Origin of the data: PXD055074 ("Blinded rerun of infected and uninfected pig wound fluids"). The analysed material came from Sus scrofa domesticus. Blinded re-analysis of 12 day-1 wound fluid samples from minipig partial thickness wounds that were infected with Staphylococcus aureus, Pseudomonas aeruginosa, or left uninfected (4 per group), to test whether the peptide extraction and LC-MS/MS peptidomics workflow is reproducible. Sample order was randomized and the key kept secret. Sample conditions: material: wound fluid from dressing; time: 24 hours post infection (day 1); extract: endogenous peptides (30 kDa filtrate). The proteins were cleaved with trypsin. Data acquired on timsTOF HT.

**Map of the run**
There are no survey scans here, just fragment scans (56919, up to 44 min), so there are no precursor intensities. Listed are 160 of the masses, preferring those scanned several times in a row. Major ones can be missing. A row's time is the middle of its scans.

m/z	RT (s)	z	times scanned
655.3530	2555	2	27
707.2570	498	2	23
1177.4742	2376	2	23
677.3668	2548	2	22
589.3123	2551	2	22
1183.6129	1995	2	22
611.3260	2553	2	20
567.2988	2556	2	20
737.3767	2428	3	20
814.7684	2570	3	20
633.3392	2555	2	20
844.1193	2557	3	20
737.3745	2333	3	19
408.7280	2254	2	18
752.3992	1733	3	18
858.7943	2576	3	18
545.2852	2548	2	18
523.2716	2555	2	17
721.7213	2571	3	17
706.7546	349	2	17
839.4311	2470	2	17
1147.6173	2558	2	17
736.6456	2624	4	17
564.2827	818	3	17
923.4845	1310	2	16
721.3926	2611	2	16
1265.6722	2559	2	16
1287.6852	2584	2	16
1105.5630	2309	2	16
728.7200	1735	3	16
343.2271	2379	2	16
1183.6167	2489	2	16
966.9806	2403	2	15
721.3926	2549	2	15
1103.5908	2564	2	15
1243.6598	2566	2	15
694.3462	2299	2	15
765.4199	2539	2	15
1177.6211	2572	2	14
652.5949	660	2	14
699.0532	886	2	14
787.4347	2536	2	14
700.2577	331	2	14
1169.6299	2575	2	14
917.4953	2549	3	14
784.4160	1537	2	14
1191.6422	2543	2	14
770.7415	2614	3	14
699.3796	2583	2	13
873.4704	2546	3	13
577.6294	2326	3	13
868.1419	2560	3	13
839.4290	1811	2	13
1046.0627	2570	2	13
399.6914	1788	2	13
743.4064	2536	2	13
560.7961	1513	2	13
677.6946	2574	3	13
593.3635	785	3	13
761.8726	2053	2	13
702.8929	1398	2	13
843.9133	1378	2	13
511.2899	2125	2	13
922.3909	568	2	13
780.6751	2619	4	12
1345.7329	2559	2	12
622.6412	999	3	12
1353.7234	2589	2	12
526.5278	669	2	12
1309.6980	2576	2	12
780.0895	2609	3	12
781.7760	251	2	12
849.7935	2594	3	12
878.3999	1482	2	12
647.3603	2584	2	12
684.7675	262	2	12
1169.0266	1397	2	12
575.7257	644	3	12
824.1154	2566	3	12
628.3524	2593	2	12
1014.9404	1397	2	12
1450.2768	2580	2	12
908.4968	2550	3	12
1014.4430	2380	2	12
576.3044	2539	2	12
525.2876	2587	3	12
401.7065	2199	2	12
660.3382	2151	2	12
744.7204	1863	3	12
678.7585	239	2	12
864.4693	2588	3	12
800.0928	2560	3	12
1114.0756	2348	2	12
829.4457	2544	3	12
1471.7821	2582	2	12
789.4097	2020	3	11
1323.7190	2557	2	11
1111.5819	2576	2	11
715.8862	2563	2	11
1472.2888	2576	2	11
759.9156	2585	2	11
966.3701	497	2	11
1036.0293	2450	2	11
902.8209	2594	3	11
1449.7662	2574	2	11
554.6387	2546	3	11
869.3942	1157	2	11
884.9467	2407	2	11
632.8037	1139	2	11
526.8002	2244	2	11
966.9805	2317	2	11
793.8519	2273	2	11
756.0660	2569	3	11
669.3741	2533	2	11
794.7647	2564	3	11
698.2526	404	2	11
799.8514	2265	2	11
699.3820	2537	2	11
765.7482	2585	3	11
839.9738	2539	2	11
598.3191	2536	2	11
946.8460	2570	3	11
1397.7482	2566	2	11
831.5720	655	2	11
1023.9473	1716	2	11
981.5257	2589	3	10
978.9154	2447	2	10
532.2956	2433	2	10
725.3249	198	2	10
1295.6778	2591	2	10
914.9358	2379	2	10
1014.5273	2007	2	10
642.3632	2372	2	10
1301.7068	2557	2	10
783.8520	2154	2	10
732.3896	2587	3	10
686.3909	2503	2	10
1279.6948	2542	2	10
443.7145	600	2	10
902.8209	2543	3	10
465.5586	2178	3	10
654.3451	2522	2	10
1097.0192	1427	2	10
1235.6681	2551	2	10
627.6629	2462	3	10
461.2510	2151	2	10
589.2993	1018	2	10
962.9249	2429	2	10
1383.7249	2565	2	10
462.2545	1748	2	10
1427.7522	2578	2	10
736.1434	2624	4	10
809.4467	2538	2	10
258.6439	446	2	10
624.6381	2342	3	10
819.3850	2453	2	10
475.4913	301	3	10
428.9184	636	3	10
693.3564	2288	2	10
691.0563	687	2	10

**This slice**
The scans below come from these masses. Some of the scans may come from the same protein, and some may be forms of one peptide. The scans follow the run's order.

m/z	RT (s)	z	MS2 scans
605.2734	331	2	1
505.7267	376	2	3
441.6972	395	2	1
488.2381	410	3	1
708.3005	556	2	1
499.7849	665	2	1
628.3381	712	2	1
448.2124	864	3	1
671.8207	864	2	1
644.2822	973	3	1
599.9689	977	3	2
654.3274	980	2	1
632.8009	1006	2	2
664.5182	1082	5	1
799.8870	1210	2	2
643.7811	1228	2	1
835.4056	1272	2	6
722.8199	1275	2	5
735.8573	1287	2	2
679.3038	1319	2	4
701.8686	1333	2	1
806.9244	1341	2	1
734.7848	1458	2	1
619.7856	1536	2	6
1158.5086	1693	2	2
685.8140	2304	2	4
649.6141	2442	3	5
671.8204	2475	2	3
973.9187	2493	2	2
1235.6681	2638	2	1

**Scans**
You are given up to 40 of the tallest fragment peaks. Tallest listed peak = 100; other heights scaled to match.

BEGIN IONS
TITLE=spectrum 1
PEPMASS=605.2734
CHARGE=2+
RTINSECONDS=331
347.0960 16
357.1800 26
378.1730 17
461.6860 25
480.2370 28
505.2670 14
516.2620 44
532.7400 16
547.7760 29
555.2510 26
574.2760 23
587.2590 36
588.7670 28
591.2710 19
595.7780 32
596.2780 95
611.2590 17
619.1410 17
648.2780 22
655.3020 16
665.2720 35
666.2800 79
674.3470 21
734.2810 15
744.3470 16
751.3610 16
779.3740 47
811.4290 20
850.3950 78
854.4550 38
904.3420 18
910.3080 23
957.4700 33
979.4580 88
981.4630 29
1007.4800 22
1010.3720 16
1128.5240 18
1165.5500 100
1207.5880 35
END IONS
What each peak is:
  596.2780 precursor-H2O 2+
  648.2780 y(5)-H2O
  666.2800 y(5)
  779.3740 y(6)
  850.3950 y(7)
  957.4700 b(8)
  979.4580 y(8)
Assignment: ETEALRQEM(+15.99)S
Reliability: almost certain, 99%
Next best: none found
Protein: Apolipoprotein A-I (APOA1, P18648)

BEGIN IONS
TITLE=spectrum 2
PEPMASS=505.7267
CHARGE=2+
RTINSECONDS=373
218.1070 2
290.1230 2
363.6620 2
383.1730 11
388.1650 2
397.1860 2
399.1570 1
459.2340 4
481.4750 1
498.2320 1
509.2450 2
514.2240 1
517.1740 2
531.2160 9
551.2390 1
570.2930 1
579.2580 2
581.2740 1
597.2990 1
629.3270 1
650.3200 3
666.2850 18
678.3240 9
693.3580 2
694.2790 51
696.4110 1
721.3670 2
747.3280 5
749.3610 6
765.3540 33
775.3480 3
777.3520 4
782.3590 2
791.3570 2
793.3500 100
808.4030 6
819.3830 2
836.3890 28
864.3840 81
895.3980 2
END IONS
What each peak is:
  531.2160 b(5)
  666.2850 a(6)
  694.2790 b(6)
  765.3540 a(7)
  793.3500 b(7)
  808.4030 y(7)
  836.3890 a(8)
  864.3840 b(8)
Assignment: DSGRDYVAQ
Reliability: almost certain, 98%
Next best: none found
Protein: Apolipoprotein A-I (APOA1, P18648)

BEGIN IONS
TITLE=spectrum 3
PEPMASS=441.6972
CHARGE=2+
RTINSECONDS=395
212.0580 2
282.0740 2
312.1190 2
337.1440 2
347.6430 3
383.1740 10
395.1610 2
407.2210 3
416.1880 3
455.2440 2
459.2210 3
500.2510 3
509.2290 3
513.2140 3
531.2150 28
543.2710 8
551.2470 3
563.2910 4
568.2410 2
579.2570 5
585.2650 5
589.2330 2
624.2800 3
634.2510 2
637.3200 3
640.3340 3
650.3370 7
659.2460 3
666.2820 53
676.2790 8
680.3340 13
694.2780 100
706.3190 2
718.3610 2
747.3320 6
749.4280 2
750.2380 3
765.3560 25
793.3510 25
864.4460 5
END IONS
Relative to scan 2, this peptide measures about 128.06 Da lighter. Recurring here: that scan's b(5), b(6) and b(7). Shifted by that mass: that scan's y(7) to 680.3340 (y(6) here).
What each peak is:
  347.6430 b(6) 2+
  416.1880 b(4)
  531.2150 b(5)
  666.2820 a(6)
  680.3340 y(6)
  694.2780 b(6)
  765.3560 a(7)
  793.3510 b(7)
Assignment: DSGRDYVA
Reliability: almost certain, 99%
Next best: none found
Protein: Apolipoprotein A-I (APOA1, P18648)

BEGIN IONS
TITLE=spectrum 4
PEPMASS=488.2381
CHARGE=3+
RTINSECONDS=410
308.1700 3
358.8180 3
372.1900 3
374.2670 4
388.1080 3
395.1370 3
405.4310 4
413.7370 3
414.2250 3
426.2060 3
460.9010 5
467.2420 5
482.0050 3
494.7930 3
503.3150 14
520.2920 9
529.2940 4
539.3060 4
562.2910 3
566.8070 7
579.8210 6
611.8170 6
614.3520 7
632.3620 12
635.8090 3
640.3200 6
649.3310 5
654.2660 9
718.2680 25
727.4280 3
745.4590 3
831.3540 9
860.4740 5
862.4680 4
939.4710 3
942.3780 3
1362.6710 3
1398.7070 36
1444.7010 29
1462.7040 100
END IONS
What each peak is:
  308.1700 y(5)-NH3 2+
  494.7930 y(8) 2+
  503.3150 y(4)
  529.2940 y(9)-H2O 2+
  579.8210 y(10)-CH4SO 2+
  611.8170 y(10) 2+
  614.3520 y(5)-H2O
  632.3620 y(5)
  718.2680 b(6)
  727.4280 y(6)-H2O
  745.4590 y(6)
  831.3540 b(7)
  860.4740 y(7)
  942.3780 b(8)-H2O
  1462.7040 precursor
Assignment: (-17.03)-QEM(+15.99)SKDLEEVKK
Reliability: almost certain, 99%
Next best: none found
Protein: Apolipoprotein A-I (APOA1, P18648)

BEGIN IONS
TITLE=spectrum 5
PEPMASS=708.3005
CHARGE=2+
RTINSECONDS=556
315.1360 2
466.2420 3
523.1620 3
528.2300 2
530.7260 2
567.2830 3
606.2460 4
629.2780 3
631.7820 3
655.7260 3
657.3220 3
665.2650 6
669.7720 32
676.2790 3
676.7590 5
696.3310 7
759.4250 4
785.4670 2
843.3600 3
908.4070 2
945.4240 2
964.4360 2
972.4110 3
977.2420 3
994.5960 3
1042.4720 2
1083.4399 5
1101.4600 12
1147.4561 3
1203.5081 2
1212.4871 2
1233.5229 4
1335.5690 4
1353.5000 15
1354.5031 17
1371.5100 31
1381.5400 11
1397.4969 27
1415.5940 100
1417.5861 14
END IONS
What each peak is:
  466.2420 y(3)
  567.2830 y(4)
  606.2460 y(9)-H2O 2+
  696.3310 y(5)
  843.3600 y(6)
  908.4070 y(7)-CH4SO
  972.4110 y(7)
  1083.4399 y(8)-H2O
  1101.4600 y(8)
  1212.4871 y(9)-NH3
  1415.5940 precursor
Assignment: WQEEM(+15.99)ETYRQ
Reliability: highly likely, 90%
Next best: none found
Protein: Apolipoprotein A-I (APOA1, P18648)

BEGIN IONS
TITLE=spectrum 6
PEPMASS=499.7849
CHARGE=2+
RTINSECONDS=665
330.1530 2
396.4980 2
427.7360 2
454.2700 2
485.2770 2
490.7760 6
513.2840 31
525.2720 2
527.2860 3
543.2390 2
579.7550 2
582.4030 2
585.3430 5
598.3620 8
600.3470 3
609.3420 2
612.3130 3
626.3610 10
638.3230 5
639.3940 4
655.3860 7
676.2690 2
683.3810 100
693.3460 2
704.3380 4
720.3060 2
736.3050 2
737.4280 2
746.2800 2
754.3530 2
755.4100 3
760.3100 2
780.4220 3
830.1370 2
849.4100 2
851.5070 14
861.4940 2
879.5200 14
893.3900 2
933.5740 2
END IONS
What each peak is:
  490.7760 precursor-H2O 2+
  513.2840 b(4)
  598.3620 a(5)
  609.3420 b(5)-NH3
  626.3610 b(5)
  655.3860 a(6)
  683.3810 b(6)
  780.4220 b(7)
  851.5070 a(8)
  861.4940 b(8)-H2O
  879.5200 b(8)
Assignment: VREQLGPVT
Reliability: highly likely, 90%
Next best: none found
Protein: Apolipoprotein A-I (APOA1, P18648)

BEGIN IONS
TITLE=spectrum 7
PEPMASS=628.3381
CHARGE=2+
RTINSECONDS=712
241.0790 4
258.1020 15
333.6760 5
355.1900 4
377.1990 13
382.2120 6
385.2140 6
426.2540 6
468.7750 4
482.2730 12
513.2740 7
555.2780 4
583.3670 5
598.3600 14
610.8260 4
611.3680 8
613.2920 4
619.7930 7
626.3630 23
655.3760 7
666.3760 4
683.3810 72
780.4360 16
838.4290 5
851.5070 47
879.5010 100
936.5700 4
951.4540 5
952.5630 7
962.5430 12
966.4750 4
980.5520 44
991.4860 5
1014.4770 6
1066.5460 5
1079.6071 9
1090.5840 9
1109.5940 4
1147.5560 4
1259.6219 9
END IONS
Against scan 6, this peptide measures about 257.11 Da heavier. Shared peaks include that scan's b(4), b(5), b(6), b(7) and b(8).
What each peak is:
  333.6760 b(6)-NH3 2+
  382.2120 b(7)-NH3 2+
  385.2140 b(3)
  482.2730 b(9)-NH3 2+
  513.2740 b(4)
  555.2780 y(5)-H2O
  613.2920 y(6)-NH3
  626.3630 b(5)
  683.3810 b(6)
  780.4360 b(7)
  851.5070 a(8)
  879.5010 b(8)
  962.5430 b(9)-H2O
  980.5520 b(9)
  1090.5840 b(10)-H2O
Assignment: VREQLGPVTQE
Reliability: almost certain, 99%
Next best: none found
Protein: Apolipoprotein A-I (APOA1, P18648)

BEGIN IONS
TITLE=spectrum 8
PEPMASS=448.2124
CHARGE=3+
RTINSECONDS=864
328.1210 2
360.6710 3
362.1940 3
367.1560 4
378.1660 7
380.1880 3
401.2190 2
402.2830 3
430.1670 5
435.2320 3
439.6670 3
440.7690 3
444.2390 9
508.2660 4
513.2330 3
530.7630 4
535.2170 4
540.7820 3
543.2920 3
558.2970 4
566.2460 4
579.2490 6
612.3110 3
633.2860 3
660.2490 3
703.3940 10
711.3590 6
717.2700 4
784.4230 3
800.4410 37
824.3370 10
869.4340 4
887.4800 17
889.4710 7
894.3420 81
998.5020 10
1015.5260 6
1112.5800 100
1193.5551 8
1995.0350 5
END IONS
What each peak is:
  402.2830 y(3)
  435.2320 y(7)-H2O 2+
  444.2390 y(7) 2+
  508.2660 y(8) 2+
  703.3940 y(5)
  800.4410 y(6)
  887.4800 y(7)
  998.5020 y(8)-NH3
  1015.5260 y(8)
  1112.5800 y(9)
Assignment: DDPQSPWDRVK
Reliability: almost certain, 99%
Next best: none found
Protein: Apolipoprotein A-I (APOA1, P18648)

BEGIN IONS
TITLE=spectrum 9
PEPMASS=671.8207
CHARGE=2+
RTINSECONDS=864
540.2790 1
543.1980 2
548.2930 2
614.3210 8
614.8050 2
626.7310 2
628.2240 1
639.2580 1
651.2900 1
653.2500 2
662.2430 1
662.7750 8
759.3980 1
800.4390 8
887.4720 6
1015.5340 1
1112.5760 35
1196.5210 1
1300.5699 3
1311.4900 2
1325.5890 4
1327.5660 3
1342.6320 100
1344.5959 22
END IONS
Same neutral mass as scan 8, at another charge and at about the same time. The peaks in common include scan 8's y(6), y(7), y(8) and y(9).
What each peak is:
  543.1980 b(5)
  548.2930 y(9)-NH3 2+
  614.3210 y(10) 2+
  800.4390 y(6)
  887.4720 y(7)
  1015.5340 y(8)
  1112.5760 y(9)
  1196.5210 b(10)
  1342.6320 precursor
Assignment: DDPQSPWDRVK
Reliability: almost certain, 99%
Next best: none found
Protein: Apolipoprotein A-I (APOA1, P18648)

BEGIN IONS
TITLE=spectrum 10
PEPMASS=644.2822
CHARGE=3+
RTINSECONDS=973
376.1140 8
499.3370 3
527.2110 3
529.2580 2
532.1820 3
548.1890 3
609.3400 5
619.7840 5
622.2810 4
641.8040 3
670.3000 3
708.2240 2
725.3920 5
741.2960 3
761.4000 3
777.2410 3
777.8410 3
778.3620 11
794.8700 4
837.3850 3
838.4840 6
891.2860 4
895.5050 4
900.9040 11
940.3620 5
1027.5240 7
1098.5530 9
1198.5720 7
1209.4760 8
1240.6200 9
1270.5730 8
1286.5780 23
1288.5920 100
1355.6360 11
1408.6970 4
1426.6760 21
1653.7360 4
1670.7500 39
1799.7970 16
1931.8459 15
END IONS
What each peak is:
  376.1140 b(3)
  725.3920 y(7)
  778.3620 y(15) 2+
  838.4840 y(8)
  895.5050 y(9)
  1240.6200 y(12)
  1355.6360 y(13)
  1408.6970 y(14)-H2O
  1426.6760 y(14)
  1653.7360 y(16)-NH3
  1670.7500 y(16)
  1799.7970 y(17)
Assignment: MEDEADSEEGLDLKGGHV
Reliability: almost certain, 99%
Next best: none found
Protein: Fibrinogen alpha chain (A0A8D0SKY3)

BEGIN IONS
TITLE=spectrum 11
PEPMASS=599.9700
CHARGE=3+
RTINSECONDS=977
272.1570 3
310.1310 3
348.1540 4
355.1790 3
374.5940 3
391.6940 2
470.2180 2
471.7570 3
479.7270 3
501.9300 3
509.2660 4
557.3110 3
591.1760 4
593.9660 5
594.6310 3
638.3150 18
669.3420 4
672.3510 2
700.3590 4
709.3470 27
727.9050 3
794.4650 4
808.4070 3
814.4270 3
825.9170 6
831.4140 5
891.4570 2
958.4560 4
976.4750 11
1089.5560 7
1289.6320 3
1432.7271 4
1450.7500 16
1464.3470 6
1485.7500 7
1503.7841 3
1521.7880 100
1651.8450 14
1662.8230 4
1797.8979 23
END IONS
What each peak is:
  348.1540 b(3)
  355.1790 y(6) 2+
  509.2660 y(4)
  593.9660 precursor-H2O 3+
  638.3150 y(5)
  669.3420 y(13) 2+
  700.3590 b(6)-H2O
  709.3470 y(6)
  825.9170 y(16) 2+
  891.4570 y(8)-H2O
  958.4560 b(10)-H2O
  976.4750 b(10)
  1089.5560 b(11)
  1289.6320 b(13)
  1432.7271 y(14)-H2O
  1450.7500 y(14)
  1503.7841 y(15)-H2O
  1521.7880 y(15)
  1797.8979 precursor
Assignment: FEALKEGGGSLAEYQAK
Reliability: almost certain, 99%
Next best: none found
Protein: Apolipoprotein A-I (APOA1, P18648)

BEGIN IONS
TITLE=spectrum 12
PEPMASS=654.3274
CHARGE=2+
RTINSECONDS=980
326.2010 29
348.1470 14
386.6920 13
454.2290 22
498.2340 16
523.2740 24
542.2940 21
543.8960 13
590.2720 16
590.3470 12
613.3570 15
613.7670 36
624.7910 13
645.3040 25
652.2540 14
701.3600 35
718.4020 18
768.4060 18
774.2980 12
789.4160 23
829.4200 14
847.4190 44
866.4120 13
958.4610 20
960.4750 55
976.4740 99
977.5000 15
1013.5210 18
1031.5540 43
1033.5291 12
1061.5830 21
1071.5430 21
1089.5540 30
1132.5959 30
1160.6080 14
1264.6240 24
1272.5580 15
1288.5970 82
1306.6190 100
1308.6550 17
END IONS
Compared with scan 11, this peptide measures about 490.25 Da lighter. Recurring here: scan 11's b(10) and b(11). Moved by the same mass: scan 11's y(15) to 1031.5540 (y(11) here).
What each peak is:
  590.2720 y(7)
  701.3600 b(6)-NH3
  829.4200 y(9)-H2O
  847.4190 y(9)
  958.4610 b(10)-H2O
  976.4740 b(10)
  1013.5210 y(11)-H2O
  1031.5540 y(11)
  1071.5430 b(11)-H2O
  1089.5540 b(11)
  1132.5959 a(12)
  1160.6080 b(12)
Assignment: FEALKEGGGSLAE
Reliability: almost certain, 99%
Next best: none found
Protein: Apolipoprotein A-I (APOA1, P18648)

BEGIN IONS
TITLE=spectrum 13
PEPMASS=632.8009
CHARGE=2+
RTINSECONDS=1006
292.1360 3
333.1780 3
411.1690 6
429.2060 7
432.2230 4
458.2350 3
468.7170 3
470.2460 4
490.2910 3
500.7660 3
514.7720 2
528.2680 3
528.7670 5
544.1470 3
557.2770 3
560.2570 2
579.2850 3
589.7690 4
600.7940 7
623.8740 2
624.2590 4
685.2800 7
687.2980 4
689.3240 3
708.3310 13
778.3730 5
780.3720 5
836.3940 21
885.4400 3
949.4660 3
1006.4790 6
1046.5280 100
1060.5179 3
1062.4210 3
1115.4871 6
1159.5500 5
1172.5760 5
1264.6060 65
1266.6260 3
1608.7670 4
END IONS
What each peak is:
  432.2230 y(4)
  557.2770 b(6)
  579.2850 y(5)
  708.3310 y(6)
  836.3940 y(8)
  949.4660 y(9)
  1046.5280 y(10)
  1264.6060 precursor
Assignment: M(+15.99)APLGAEFREGA
Reliability: almost certain, 99%
Next best: none found
Protein: Apolipoprotein A-I (APOA1, P18648)

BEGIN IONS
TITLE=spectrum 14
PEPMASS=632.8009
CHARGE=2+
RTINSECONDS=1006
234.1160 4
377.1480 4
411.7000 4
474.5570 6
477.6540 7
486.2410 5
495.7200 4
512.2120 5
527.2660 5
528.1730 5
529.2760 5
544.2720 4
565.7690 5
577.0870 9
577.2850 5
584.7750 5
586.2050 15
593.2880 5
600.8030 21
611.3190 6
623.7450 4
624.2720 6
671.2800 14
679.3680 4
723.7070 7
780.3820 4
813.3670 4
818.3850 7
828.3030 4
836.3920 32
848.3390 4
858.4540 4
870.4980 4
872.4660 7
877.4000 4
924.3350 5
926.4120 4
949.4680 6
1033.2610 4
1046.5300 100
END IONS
The same precursor as scan 13 and at about the same time. Shared peaks include that scan's y(8), y(9) and y(10).
What each peak is:
  486.2410 b(5)
  600.8030 precursor-CH4SO 2+
  818.3850 y(8)-H2O
  836.3920 y(8)
  949.4680 y(9)
  1046.5300 y(10)
Assignment: M(+15.99)APLGAEFREGA
Reliability: more likely than not, 75%
Next best: none found
Protein: Apolipoprotein A-I (APOA1, P18648), if the peptide is right

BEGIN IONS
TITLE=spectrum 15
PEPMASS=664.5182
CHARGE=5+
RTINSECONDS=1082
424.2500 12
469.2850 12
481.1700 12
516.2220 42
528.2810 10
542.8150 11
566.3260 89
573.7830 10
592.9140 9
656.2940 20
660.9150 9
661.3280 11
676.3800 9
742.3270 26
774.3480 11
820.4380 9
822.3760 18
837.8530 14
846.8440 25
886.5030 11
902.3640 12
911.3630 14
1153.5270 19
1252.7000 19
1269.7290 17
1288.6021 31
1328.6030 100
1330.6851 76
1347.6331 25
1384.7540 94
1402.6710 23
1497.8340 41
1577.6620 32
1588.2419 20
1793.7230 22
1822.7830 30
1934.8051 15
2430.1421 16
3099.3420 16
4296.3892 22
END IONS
What each peak is:
  469.2850 y(4)
  516.2220 b(4)
  542.8150 y(9) 2+
  566.3260 y(5)
  660.9150 precursor-H2O 5+
  742.3270 b(6)
  837.8530 b(14)-H2O 2+
  846.8440 b(14) 2+
  902.3640 b(15)-H2O 2+
  911.3630 b(15) 2+
  1252.7000 y(11)-NH3
  1269.7290 y(11)
  1347.6331 b(11)
  1384.7540 y(12)
  1497.8340 y(13)
  1577.6620 b(13)
  1588.2419 y(27) 2+
  1934.8051 b(16)
Assignment: (+42.01)-TEKDPEPHLEEDDDELDGKLNYKPPPQK
Reliability: highly likely, 90%
Next best: none found
Protein: Rho GDP-dissociation inhibitor 2 (A0A8D1SBT4)

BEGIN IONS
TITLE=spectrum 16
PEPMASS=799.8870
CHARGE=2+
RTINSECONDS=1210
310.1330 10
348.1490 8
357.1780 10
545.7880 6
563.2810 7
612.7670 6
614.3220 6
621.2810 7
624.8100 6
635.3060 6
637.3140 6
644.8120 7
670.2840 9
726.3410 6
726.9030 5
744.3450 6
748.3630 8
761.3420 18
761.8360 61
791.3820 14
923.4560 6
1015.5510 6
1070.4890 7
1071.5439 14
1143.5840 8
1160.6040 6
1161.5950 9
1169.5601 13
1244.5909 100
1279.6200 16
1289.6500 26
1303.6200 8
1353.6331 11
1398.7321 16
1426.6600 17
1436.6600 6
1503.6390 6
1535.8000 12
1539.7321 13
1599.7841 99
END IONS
Against scan 11, the neutral mass is about 199.13 Da lighter. Shared peaks include scan 11's b(3) and b(13). Moved by the same mass, divided by the ion's charge: that scan's y(16) 2+ to 726.3410 (y(14) 2+ here).
What each peak is:
  348.1490 b(3)
  726.3410 y(14) 2+
  791.3820 precursor-NH3 2+
  1071.5439 b(11)-H2O
  1143.5840 b(12)-NH3
  1160.6040 b(12)
  1289.6500 b(13)
Assignment: FEALKEGGGSLAEYQ
Reliability: more likely than not, 70%
Next best: none found
Protein: Apolipoprotein A-I (APOA1, P18648), if the peptide is right

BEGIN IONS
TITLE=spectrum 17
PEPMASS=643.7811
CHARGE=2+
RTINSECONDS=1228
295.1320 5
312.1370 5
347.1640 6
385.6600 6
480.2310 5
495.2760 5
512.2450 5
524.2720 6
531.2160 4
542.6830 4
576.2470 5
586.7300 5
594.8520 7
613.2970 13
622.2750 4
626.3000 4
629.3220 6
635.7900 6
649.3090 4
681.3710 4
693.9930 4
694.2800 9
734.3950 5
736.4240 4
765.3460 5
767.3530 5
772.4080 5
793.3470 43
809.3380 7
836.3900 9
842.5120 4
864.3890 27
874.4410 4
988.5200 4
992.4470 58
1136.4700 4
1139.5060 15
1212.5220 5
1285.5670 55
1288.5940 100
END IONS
Relative to scan 2, the neutral mass is about 276.11 Da heavier. Shared peaks include scan 2's b(5), b(6), b(7) and b(8).
What each peak is:
  295.1320 y(2)
  531.2160 b(5)
  694.2800 b(6)
  793.3470 b(7)
  836.3900 a(8)
  864.3890 b(8)
  992.4470 b(9)
  1139.5060 b(10)
Assignment: DSGRDYVAQFE
Reliability: almost certain, 99%
Next best: none found
Protein: Apolipoprotein A-I (APOA1, P18648)

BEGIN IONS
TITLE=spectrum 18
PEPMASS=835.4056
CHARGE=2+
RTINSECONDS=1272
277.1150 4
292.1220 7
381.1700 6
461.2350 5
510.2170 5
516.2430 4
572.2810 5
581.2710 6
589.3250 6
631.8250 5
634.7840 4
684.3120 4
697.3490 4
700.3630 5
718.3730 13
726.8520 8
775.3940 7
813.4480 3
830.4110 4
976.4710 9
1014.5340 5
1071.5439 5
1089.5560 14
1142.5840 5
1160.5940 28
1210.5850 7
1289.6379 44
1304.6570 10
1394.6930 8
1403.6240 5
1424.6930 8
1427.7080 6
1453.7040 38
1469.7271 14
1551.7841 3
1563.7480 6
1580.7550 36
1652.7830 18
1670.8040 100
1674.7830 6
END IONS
Compared with scan 11, this peptide measures about 128.09 Da lighter. Shared peaks include scan 11's b(10), b(11) and b(13). Moved by the same mass: scan 11's y(4) to 381.1700 (y(3) here), y(5) to 510.2170 (y(4) here).
What each peak is:
  277.1150 b(2)
  381.1700 y(3)
  461.2350 b(4)
  510.2170 y(4)
  572.2810 b(12)-NH3 2+
  589.3250 b(5)
  697.3490 y(14) 2+
  700.3630 b(6)-H2O
  718.3730 b(6)
  726.8520 b(14) 2+
  775.3940 b(7)
  976.4710 b(10)
  1071.5439 b(11)-H2O
  1089.5560 b(11)
  1142.5840 b(12)-H2O
  1160.5940 b(12)
  1289.6379 b(13)
  1304.6570 y(13)-H2O
  1563.7480 b(15)-NH3
  1580.7550 b(15)
Assignment: FEALKEGGGSLAEYQA
Reliability: almost certain, 99%
Next best: none found
Protein: Apolipoprotein A-I (APOA1, P18648)

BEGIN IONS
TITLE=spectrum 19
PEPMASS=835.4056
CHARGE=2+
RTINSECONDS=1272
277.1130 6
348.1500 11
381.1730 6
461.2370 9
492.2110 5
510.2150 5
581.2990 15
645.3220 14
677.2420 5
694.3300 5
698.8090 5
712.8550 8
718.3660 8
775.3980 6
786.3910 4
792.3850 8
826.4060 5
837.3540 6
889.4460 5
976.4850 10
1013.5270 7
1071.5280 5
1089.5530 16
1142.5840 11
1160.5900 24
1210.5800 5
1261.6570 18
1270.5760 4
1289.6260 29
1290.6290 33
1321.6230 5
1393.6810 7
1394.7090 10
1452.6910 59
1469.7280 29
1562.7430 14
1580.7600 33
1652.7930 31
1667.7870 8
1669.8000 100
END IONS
The same precursor as scan 18 and at about the same time. Shared peaks include scan 18's b(7), b(10), b(11), b(12), b(13), b(15), y(3) and y(4).
What each peak is:
  277.1130 b(2)
  348.1500 b(3)
  381.1730 y(3)
  461.2370 b(4)
  492.2110 y(4)-H2O
  510.2150 y(4)
  645.3220 b(13) 2+
  694.3300 y(6)
  718.3660 b(6)
  775.3980 b(7)
  826.4060 precursor-H2O 2+
  889.4460 b(9)
  976.4850 b(10)
  1071.5280 b(11)-H2O
  1089.5530 b(11)
  1142.5840 b(12)-H2O
  1160.5900 b(12)
  1289.6260 b(13)
  1290.6290 b(13) isotope
  1393.6810 y(14)
  1452.6910 b(14)
  1562.7430 b(15)-H2O
  1580.7600 b(15)
  1669.8000 precursor
Assignment: FEALKEGGGSLAEYQA
Reliability: almost certain, 99%
Next best: none found
Protein: Apolipoprotein A-I (APOA1, P18648)

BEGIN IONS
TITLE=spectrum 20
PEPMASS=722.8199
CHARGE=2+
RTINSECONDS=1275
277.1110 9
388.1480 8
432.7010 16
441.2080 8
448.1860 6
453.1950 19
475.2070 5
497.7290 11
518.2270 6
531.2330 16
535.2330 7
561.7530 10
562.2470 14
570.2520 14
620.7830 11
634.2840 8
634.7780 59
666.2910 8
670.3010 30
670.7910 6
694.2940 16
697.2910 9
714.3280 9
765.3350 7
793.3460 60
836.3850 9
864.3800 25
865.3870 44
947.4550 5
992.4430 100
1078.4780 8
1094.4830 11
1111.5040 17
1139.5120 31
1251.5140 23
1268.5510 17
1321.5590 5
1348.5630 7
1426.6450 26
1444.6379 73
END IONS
Against scan 17, the neutral mass is about 158.08 Da heavier. Recurring here: scan 17's b(7), b(8), b(9) and b(10).
What each peak is:
  432.7010 b(8) 2+
  453.1950 y(4)
  561.7530 b(10)-NH3 2+
  570.2520 b(10) 2+
  634.2840 y(6)-H2O
  634.7780 b(11) 2+
  670.3010 b(12) 2+
  793.3460 b(7)
  836.3850 a(8)
  864.3800 b(8)
  992.4430 b(9)
  1139.5120 b(10)
  1251.5140 b(11)-NH3
  1268.5510 b(11)
  1321.5590 b(12)-H2O
  1444.6379 precursor
Assignment: DSGRDYVAQFEAS
Reliability: almost certain, 99%
Next best: none found
Protein: Apolipoprotein A-I (APOA1, P18648)

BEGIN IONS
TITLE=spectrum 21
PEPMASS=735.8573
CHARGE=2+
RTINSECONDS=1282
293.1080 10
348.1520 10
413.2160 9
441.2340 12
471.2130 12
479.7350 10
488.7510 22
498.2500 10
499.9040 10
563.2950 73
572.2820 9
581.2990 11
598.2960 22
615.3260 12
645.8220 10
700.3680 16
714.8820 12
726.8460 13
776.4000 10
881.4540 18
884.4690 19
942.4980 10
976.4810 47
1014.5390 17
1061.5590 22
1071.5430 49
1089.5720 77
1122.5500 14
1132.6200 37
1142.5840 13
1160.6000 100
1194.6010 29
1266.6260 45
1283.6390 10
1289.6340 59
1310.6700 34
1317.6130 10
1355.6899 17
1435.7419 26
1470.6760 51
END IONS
Against scan 12, this peptide measures about 163.06 Da heavier. Shared peaks include scan 12's b(10), b(11) and b(12). Shifted by that mass: that scan's y(11) to 1194.6010 (y(12) here).
What each peak is:
  293.1080 y(2)-H2O
  348.1520 b(3)
  479.7350 b(10)-H2O 2+
  572.2820 b(12)-NH3 2+
  700.3680 b(6)-H2O
  726.8460 precursor-H2O 2+
  976.4810 b(10)
  1061.5590 a(11)
  1071.5430 b(11)-H2O
  1089.5720 b(11)
  1142.5840 b(12)-H2O
  1160.6000 b(12)
  1194.6010 y(12)
  1289.6340 b(13)
Assignment: FEALKEGGGSLAEY
Reliability: highly likely, 90%
Next best: none found
Protein: Apolipoprotein A-I (APOA1, P18648)

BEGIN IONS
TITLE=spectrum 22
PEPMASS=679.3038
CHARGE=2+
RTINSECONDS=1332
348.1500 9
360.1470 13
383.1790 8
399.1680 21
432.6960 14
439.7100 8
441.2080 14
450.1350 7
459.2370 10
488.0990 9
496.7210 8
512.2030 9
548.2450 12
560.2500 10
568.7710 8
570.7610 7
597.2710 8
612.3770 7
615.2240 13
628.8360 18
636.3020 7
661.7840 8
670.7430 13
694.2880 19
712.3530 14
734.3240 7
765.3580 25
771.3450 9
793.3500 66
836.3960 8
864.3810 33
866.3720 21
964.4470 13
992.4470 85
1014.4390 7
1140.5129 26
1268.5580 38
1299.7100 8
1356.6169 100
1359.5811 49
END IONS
Compared with scan 17, the neutral mass is about 71.05 Da heavier. Recurring here: that scan's b(6), b(7), b(8) and b(9).
What each peak is:
  348.1500 y(3)-H2O
  399.1680 b(4)-NH3
  432.6960 b(8) 2+
  496.7210 b(9) 2+
  548.2450 y(5)-NH3
  694.2880 b(6)
  765.3580 a(7)
  793.3500 b(7)
  836.3960 a(8)
  864.3810 b(8)
  964.4470 a(9)
  992.4470 b(9)
  1268.5580 b(11)
Assignment: DSGRDYVAQFEA
Reliability: more likely than not, 70%
Next best: none found
Protein: Apolipoprotein A-I (APOA1, P18648), if the peptide is right

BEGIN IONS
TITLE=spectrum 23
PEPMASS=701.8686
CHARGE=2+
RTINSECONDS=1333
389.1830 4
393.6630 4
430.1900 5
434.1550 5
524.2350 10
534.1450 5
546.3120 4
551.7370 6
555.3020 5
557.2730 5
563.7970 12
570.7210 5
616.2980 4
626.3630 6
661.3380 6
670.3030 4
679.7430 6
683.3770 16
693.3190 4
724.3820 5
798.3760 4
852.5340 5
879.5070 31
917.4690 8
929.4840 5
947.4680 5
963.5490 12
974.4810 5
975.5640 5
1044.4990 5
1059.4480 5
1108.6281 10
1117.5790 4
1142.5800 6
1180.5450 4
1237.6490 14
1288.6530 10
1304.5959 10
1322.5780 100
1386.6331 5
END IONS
Compared with scan 7, the neutral mass is about 147.06 Da heavier. Recurring here: scan 7's b(5), b(6) and b(8).
What each peak is:
  524.2350 y(4)
  626.3630 b(5)
  683.3770 b(6)
  879.5070 b(8)
  1108.6281 b(10)
  1237.6490 b(11)
Assignment: VREQLGPVTQEF
Reliability: highly likely, 85%
Next best: none found
Protein: Apolipoprotein A-I (APOA1, P18648)

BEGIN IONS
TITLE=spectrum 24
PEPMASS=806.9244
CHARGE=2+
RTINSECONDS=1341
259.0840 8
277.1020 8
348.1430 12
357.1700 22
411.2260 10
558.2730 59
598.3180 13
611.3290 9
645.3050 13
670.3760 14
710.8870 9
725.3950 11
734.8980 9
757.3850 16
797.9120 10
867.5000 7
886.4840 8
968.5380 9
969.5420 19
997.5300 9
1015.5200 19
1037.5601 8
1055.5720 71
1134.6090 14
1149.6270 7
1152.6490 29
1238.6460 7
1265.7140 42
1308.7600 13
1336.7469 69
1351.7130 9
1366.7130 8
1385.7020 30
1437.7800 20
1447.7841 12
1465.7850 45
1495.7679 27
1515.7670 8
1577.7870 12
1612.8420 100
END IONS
What each peak is:
  277.1020 y(2)
  348.1430 y(3)
  357.1700 b(3)
  558.2730 y(5)
  598.3180 b(5)
  645.3050 y(6)
  757.3850 y(13) 2+
  797.9120 precursor-H2O 2+
  886.4840 y(8)
  968.5380 b(8)
  997.5300 y(9)-H2O
  1015.5200 y(9)
  1037.5601 b(9)-H2O
  1055.5720 b(9)
  1134.6090 b(10)-H2O
  1238.6460 y(11)-H2O
  1265.7140 b(11)
  1336.7469 b(12)
  1385.7020 y(12)
  1437.7800 a(13)
  1447.7841 b(13)-H2O
  1465.7850 b(13)
  1495.7679 y(13)-H2O
  1612.8420 precursor
Assignment: VQELQEKLSPLAEE
Reliability: almost certain, 99%
Next best: none found
Protein: Apolipoprotein A-I (APOA1, P18648)

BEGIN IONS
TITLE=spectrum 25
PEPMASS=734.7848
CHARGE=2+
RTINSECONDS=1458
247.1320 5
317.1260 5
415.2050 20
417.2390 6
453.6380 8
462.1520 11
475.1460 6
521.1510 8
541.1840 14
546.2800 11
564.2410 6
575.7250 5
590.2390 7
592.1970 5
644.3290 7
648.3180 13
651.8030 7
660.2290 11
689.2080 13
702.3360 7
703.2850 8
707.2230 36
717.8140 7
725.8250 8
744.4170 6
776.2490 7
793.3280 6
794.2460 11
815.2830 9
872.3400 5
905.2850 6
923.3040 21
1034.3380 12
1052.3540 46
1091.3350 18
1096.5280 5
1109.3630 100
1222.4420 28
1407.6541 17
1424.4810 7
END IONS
What each peak is:
  247.1320 y(2)
  417.2390 y(4)
  521.1510 b(4)
  546.2800 y(5)
  592.1970 b(5)
  689.2080 b(6)-H2O
  707.2230 b(6)
  776.2490 b(7)-H2O
  794.2460 b(7)
  905.2850 b(8)-H2O
  923.3040 b(8)
  1034.3380 b(9)-H2O
  1052.3540 b(9)
  1091.3350 b(10)-H2O
  1109.3630 b(10)
  1222.4420 b(11)
Assignment: M(+15.99)EDEADSEEGLDL
Reliability: almost certain, 99%
Next best: none found
Protein: Fibrinogen alpha chain (A0A8D0SKY3)

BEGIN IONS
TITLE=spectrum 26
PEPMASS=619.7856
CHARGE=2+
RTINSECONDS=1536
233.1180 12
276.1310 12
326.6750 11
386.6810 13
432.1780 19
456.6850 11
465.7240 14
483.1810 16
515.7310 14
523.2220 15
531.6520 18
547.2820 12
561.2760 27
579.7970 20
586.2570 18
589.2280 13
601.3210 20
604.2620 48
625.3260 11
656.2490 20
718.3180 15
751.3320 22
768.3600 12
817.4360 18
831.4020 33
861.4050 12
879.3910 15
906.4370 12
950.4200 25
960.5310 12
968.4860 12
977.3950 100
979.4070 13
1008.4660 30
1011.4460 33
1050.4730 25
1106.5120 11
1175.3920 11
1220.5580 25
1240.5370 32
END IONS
What each peak is:
  523.2220 y(4)
  751.3320 y(6)
  831.4020 b(7)
  1011.4460 y(8)
  1106.5120 b(9)
Assignment: VQPYLDDFQN
Reliability: more likely than not, 75%
Next best: none found
Protein: Apolipoprotein A-I (APOA1, P18648), if the peptide is right

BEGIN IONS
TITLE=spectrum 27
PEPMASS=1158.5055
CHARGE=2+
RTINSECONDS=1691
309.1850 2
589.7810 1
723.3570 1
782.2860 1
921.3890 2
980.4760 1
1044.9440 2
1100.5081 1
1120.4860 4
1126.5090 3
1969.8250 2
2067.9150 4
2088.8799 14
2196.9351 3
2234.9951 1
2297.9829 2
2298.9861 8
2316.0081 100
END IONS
What each peak is:
  782.2860 y(6)
  1044.9440 y(16) 2+
  1126.5090 precursor-CH4SO 2+
  2067.9150 b(16)
  2088.8799 y(16)
  2196.9351 b(17)
  2316.0081 precursor
Assignment: VQPYLDDFQNKWQEEM(+15.99)ET
Reliability: about even, 60%
Next best: none found
Protein: Apolipoprotein A-I (APOA1, P18648), if the peptide is right

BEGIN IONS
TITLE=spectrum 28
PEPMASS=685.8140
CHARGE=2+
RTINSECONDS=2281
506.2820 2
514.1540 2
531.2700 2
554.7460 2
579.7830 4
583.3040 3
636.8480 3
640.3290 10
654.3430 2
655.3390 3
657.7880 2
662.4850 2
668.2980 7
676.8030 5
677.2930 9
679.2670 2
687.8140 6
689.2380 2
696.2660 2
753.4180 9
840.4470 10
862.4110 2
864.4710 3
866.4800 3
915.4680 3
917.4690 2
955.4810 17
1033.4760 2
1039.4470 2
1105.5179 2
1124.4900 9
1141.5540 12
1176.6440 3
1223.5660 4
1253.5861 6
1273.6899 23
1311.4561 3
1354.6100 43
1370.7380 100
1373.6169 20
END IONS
What each peak is:
  514.1540 b(4)-NH3
  583.3040 y(5)
  640.3290 y(6)
  676.8030 precursor-H2O 2+
  677.2930 precursor-NH3 2+
  753.4180 y(7)
  840.4470 y(8)
  955.4810 y(9)
  1141.5540 y(10)
Assignment: DNWDSLGSTFTK
Reliability: almost certain, 99%
Next best: none found
Protein: Apolipoprotein A-I (APOA1, P18648)

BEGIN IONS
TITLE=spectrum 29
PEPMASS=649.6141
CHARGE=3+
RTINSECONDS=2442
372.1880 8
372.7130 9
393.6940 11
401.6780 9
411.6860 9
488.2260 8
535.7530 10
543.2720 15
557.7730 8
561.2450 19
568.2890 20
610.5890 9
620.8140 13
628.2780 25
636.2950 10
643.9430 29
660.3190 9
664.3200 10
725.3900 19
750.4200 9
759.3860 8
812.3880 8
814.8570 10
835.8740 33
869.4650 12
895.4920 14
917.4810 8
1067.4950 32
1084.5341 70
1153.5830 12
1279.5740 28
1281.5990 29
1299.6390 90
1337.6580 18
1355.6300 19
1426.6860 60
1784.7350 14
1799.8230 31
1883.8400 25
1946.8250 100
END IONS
Against scan 10, this peptide measures about 16.00 Da heavier. Shared peaks include scan 10's y(7), y(9), y(13), y(14) and y(17).
What each peak is:
  568.2890 y(11)-H2O 2+
  620.8140 y(12) 2+
  628.2780 precursor-CH4SO 3+
  643.9430 precursor-NH3 3+
  725.3900 y(7)
  835.8740 y(16) 2+
  895.4920 y(9)
  1153.5830 y(11)
  1337.6580 y(13)-H2O
  1355.6300 y(13)
  1426.6860 y(14)
  1799.8230 y(17)
  1946.8250 precursor
Assignment: M(+15.99)EDEADSEEGLDLKGGHV
Reliability: highly likely, 90%
Next best: none found
Protein: Fibrinogen alpha chain (A0A8D0SKY3)

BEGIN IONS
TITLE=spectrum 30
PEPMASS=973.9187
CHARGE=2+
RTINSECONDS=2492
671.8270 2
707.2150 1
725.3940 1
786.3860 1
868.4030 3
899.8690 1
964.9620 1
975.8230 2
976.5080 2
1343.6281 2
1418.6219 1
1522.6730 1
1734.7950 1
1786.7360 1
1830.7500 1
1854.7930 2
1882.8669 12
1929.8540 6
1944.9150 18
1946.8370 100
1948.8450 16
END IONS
What each peak is:
  707.2150 b(6)
  725.3940 y(7)
  1946.8370 precursor
Assignment: M(+15.99)EDEADSEEGLDLKGGHV
Reliability: about even, 60%
Next best: none found
Protein: Fibrinogen alpha chain (A0A8D0SKY3), if the peptide is right

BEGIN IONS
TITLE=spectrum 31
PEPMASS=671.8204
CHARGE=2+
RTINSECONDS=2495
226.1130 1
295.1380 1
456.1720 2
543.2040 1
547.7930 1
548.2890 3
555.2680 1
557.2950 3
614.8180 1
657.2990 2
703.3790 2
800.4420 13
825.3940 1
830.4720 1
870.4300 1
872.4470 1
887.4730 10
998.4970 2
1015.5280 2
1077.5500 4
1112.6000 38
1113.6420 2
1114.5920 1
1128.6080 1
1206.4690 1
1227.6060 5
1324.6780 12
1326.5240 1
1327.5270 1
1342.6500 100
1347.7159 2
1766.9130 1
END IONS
Same precursor as scan 9, but 27 min later. Shared peaks include scan 9's b(5), y(6), y(7), y(8) and y(9).
What each peak is:
  456.1720 b(4)
  543.2040 b(5)
  547.7930 y(9)-H2O 2+
  548.2890 y(9)-NH3 2+
  555.2680 int PWDR
  703.3790 y(5)
  800.4420 y(6)
  887.4730 y(7)
  998.4970 y(8)-NH3
  1015.5280 y(8)
  1112.6000 y(9)
  1227.6060 y(10)
Assignment: DDPQSPWDRVK
Reliability: almost certain, 99%
Next best: none found
Protein: Apolipoprotein A-I (APOA1, P18648)

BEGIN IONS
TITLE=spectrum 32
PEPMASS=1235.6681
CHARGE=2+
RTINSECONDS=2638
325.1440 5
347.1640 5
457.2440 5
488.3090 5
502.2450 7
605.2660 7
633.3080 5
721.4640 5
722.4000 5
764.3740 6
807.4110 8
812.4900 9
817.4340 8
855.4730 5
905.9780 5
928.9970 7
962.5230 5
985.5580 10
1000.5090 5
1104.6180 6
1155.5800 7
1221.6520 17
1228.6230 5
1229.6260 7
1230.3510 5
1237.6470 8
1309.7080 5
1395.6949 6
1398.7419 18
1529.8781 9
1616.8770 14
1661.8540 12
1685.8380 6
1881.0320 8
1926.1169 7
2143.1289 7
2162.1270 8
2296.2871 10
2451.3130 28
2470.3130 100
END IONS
What each peak is: none made
Assignment: unknown

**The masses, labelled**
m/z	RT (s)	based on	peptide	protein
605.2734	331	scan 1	ETEALRQEM(+15.99)S	APOA1
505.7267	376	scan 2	DSGRDYVAQ	APOA1
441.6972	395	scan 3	DSGRDYVA	APOA1
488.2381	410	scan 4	(-17.03)-QEM(+15.99)SKDLEEVKK	APOA1
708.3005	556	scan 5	WQEEM(+15.99)ETYRQ	APOA1
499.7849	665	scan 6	VREQLGPVT	APOA1
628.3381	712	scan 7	VREQLGPVTQE	APOA1
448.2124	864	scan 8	DDPQSPWDRVK	APOA1
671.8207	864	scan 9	DDPQSPWDRVK	APOA1
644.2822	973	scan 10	MEDEADSEEGLDLKGGHV	Fibrinogen alpha chain (A0A8D0SKY3)
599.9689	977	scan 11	FEALKEGGGSLAEYQAK	APOA1
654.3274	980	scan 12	FEALKEGGGSLAE	APOA1
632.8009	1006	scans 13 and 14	M(+15.99)APLGAEFREGA	APOA1
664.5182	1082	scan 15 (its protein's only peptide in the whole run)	(+42.01)-TEKDPEPHLEEDDDELDGKLNYKPPPQK	Rho GDP-dissociation inhibitor 2 (A0A8D1SBT4) (rests on one peptide)
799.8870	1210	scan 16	FEALKEGGGSLAEYQ (uncertain)	APOA1, if the peptide is right
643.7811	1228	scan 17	DSGRDYVAQFE	APOA1
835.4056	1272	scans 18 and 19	FEALKEGGGSLAEYQA	APOA1
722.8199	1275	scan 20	DSGRDYVAQFEAS	APOA1
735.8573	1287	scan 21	FEALKEGGGSLAEY	APOA1
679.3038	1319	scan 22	DSGRDYVAQFEA (uncertain)	APOA1, if the peptide is right
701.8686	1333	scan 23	VREQLGPVTQEF	APOA1
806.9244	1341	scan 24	VQELQEKLSPLAEE	APOA1
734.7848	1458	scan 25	M(+15.99)EDEADSEEGLDL	Fibrinogen alpha chain (A0A8D0SKY3)
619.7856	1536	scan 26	VQPYLDDFQN (uncertain)	APOA1, if the peptide is right
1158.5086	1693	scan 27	VQPYLDDFQNKWQEEM(+15.99)ET (uncertain)	APOA1, if the peptide is right
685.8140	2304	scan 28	DNWDSLGSTFTK	APOA1
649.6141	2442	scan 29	M(+15.99)EDEADSEEGLDLKGGHV	Fibrinogen alpha chain (A0A8D0SKY3)
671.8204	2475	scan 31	DDPQSPWDRVK	APOA1
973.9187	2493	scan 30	M(+15.99)EDEADSEEGLDLKGGHV (uncertain)	Fibrinogen alpha chain (A0A8D0SKY3), if the peptide is right
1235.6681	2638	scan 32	unknown	-

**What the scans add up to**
- Scans 1, 2, 3, 4, 5, 6, 7, 8, 9, 11, 12, 13, 17, 18, 19, 20, 21, 23, 24, 28 and 31: 18 peptides of Apolipoprotein A-I (APOA1, P18648). These scans cover residues 25-35, 47-59, 71-94, 101-118, 131-140, 142-153, 157-170 and 201-217 of its 265 residues. Scans 14, 16, 22, 26 and 27 may belong here too.
- Scans 10, 25 and 29: 2 peptides of Fibrinogen alpha chain (A0A8D0SKY3). These scans cover residues 614-631 of its 879 residues. Scan 30 may belong here too.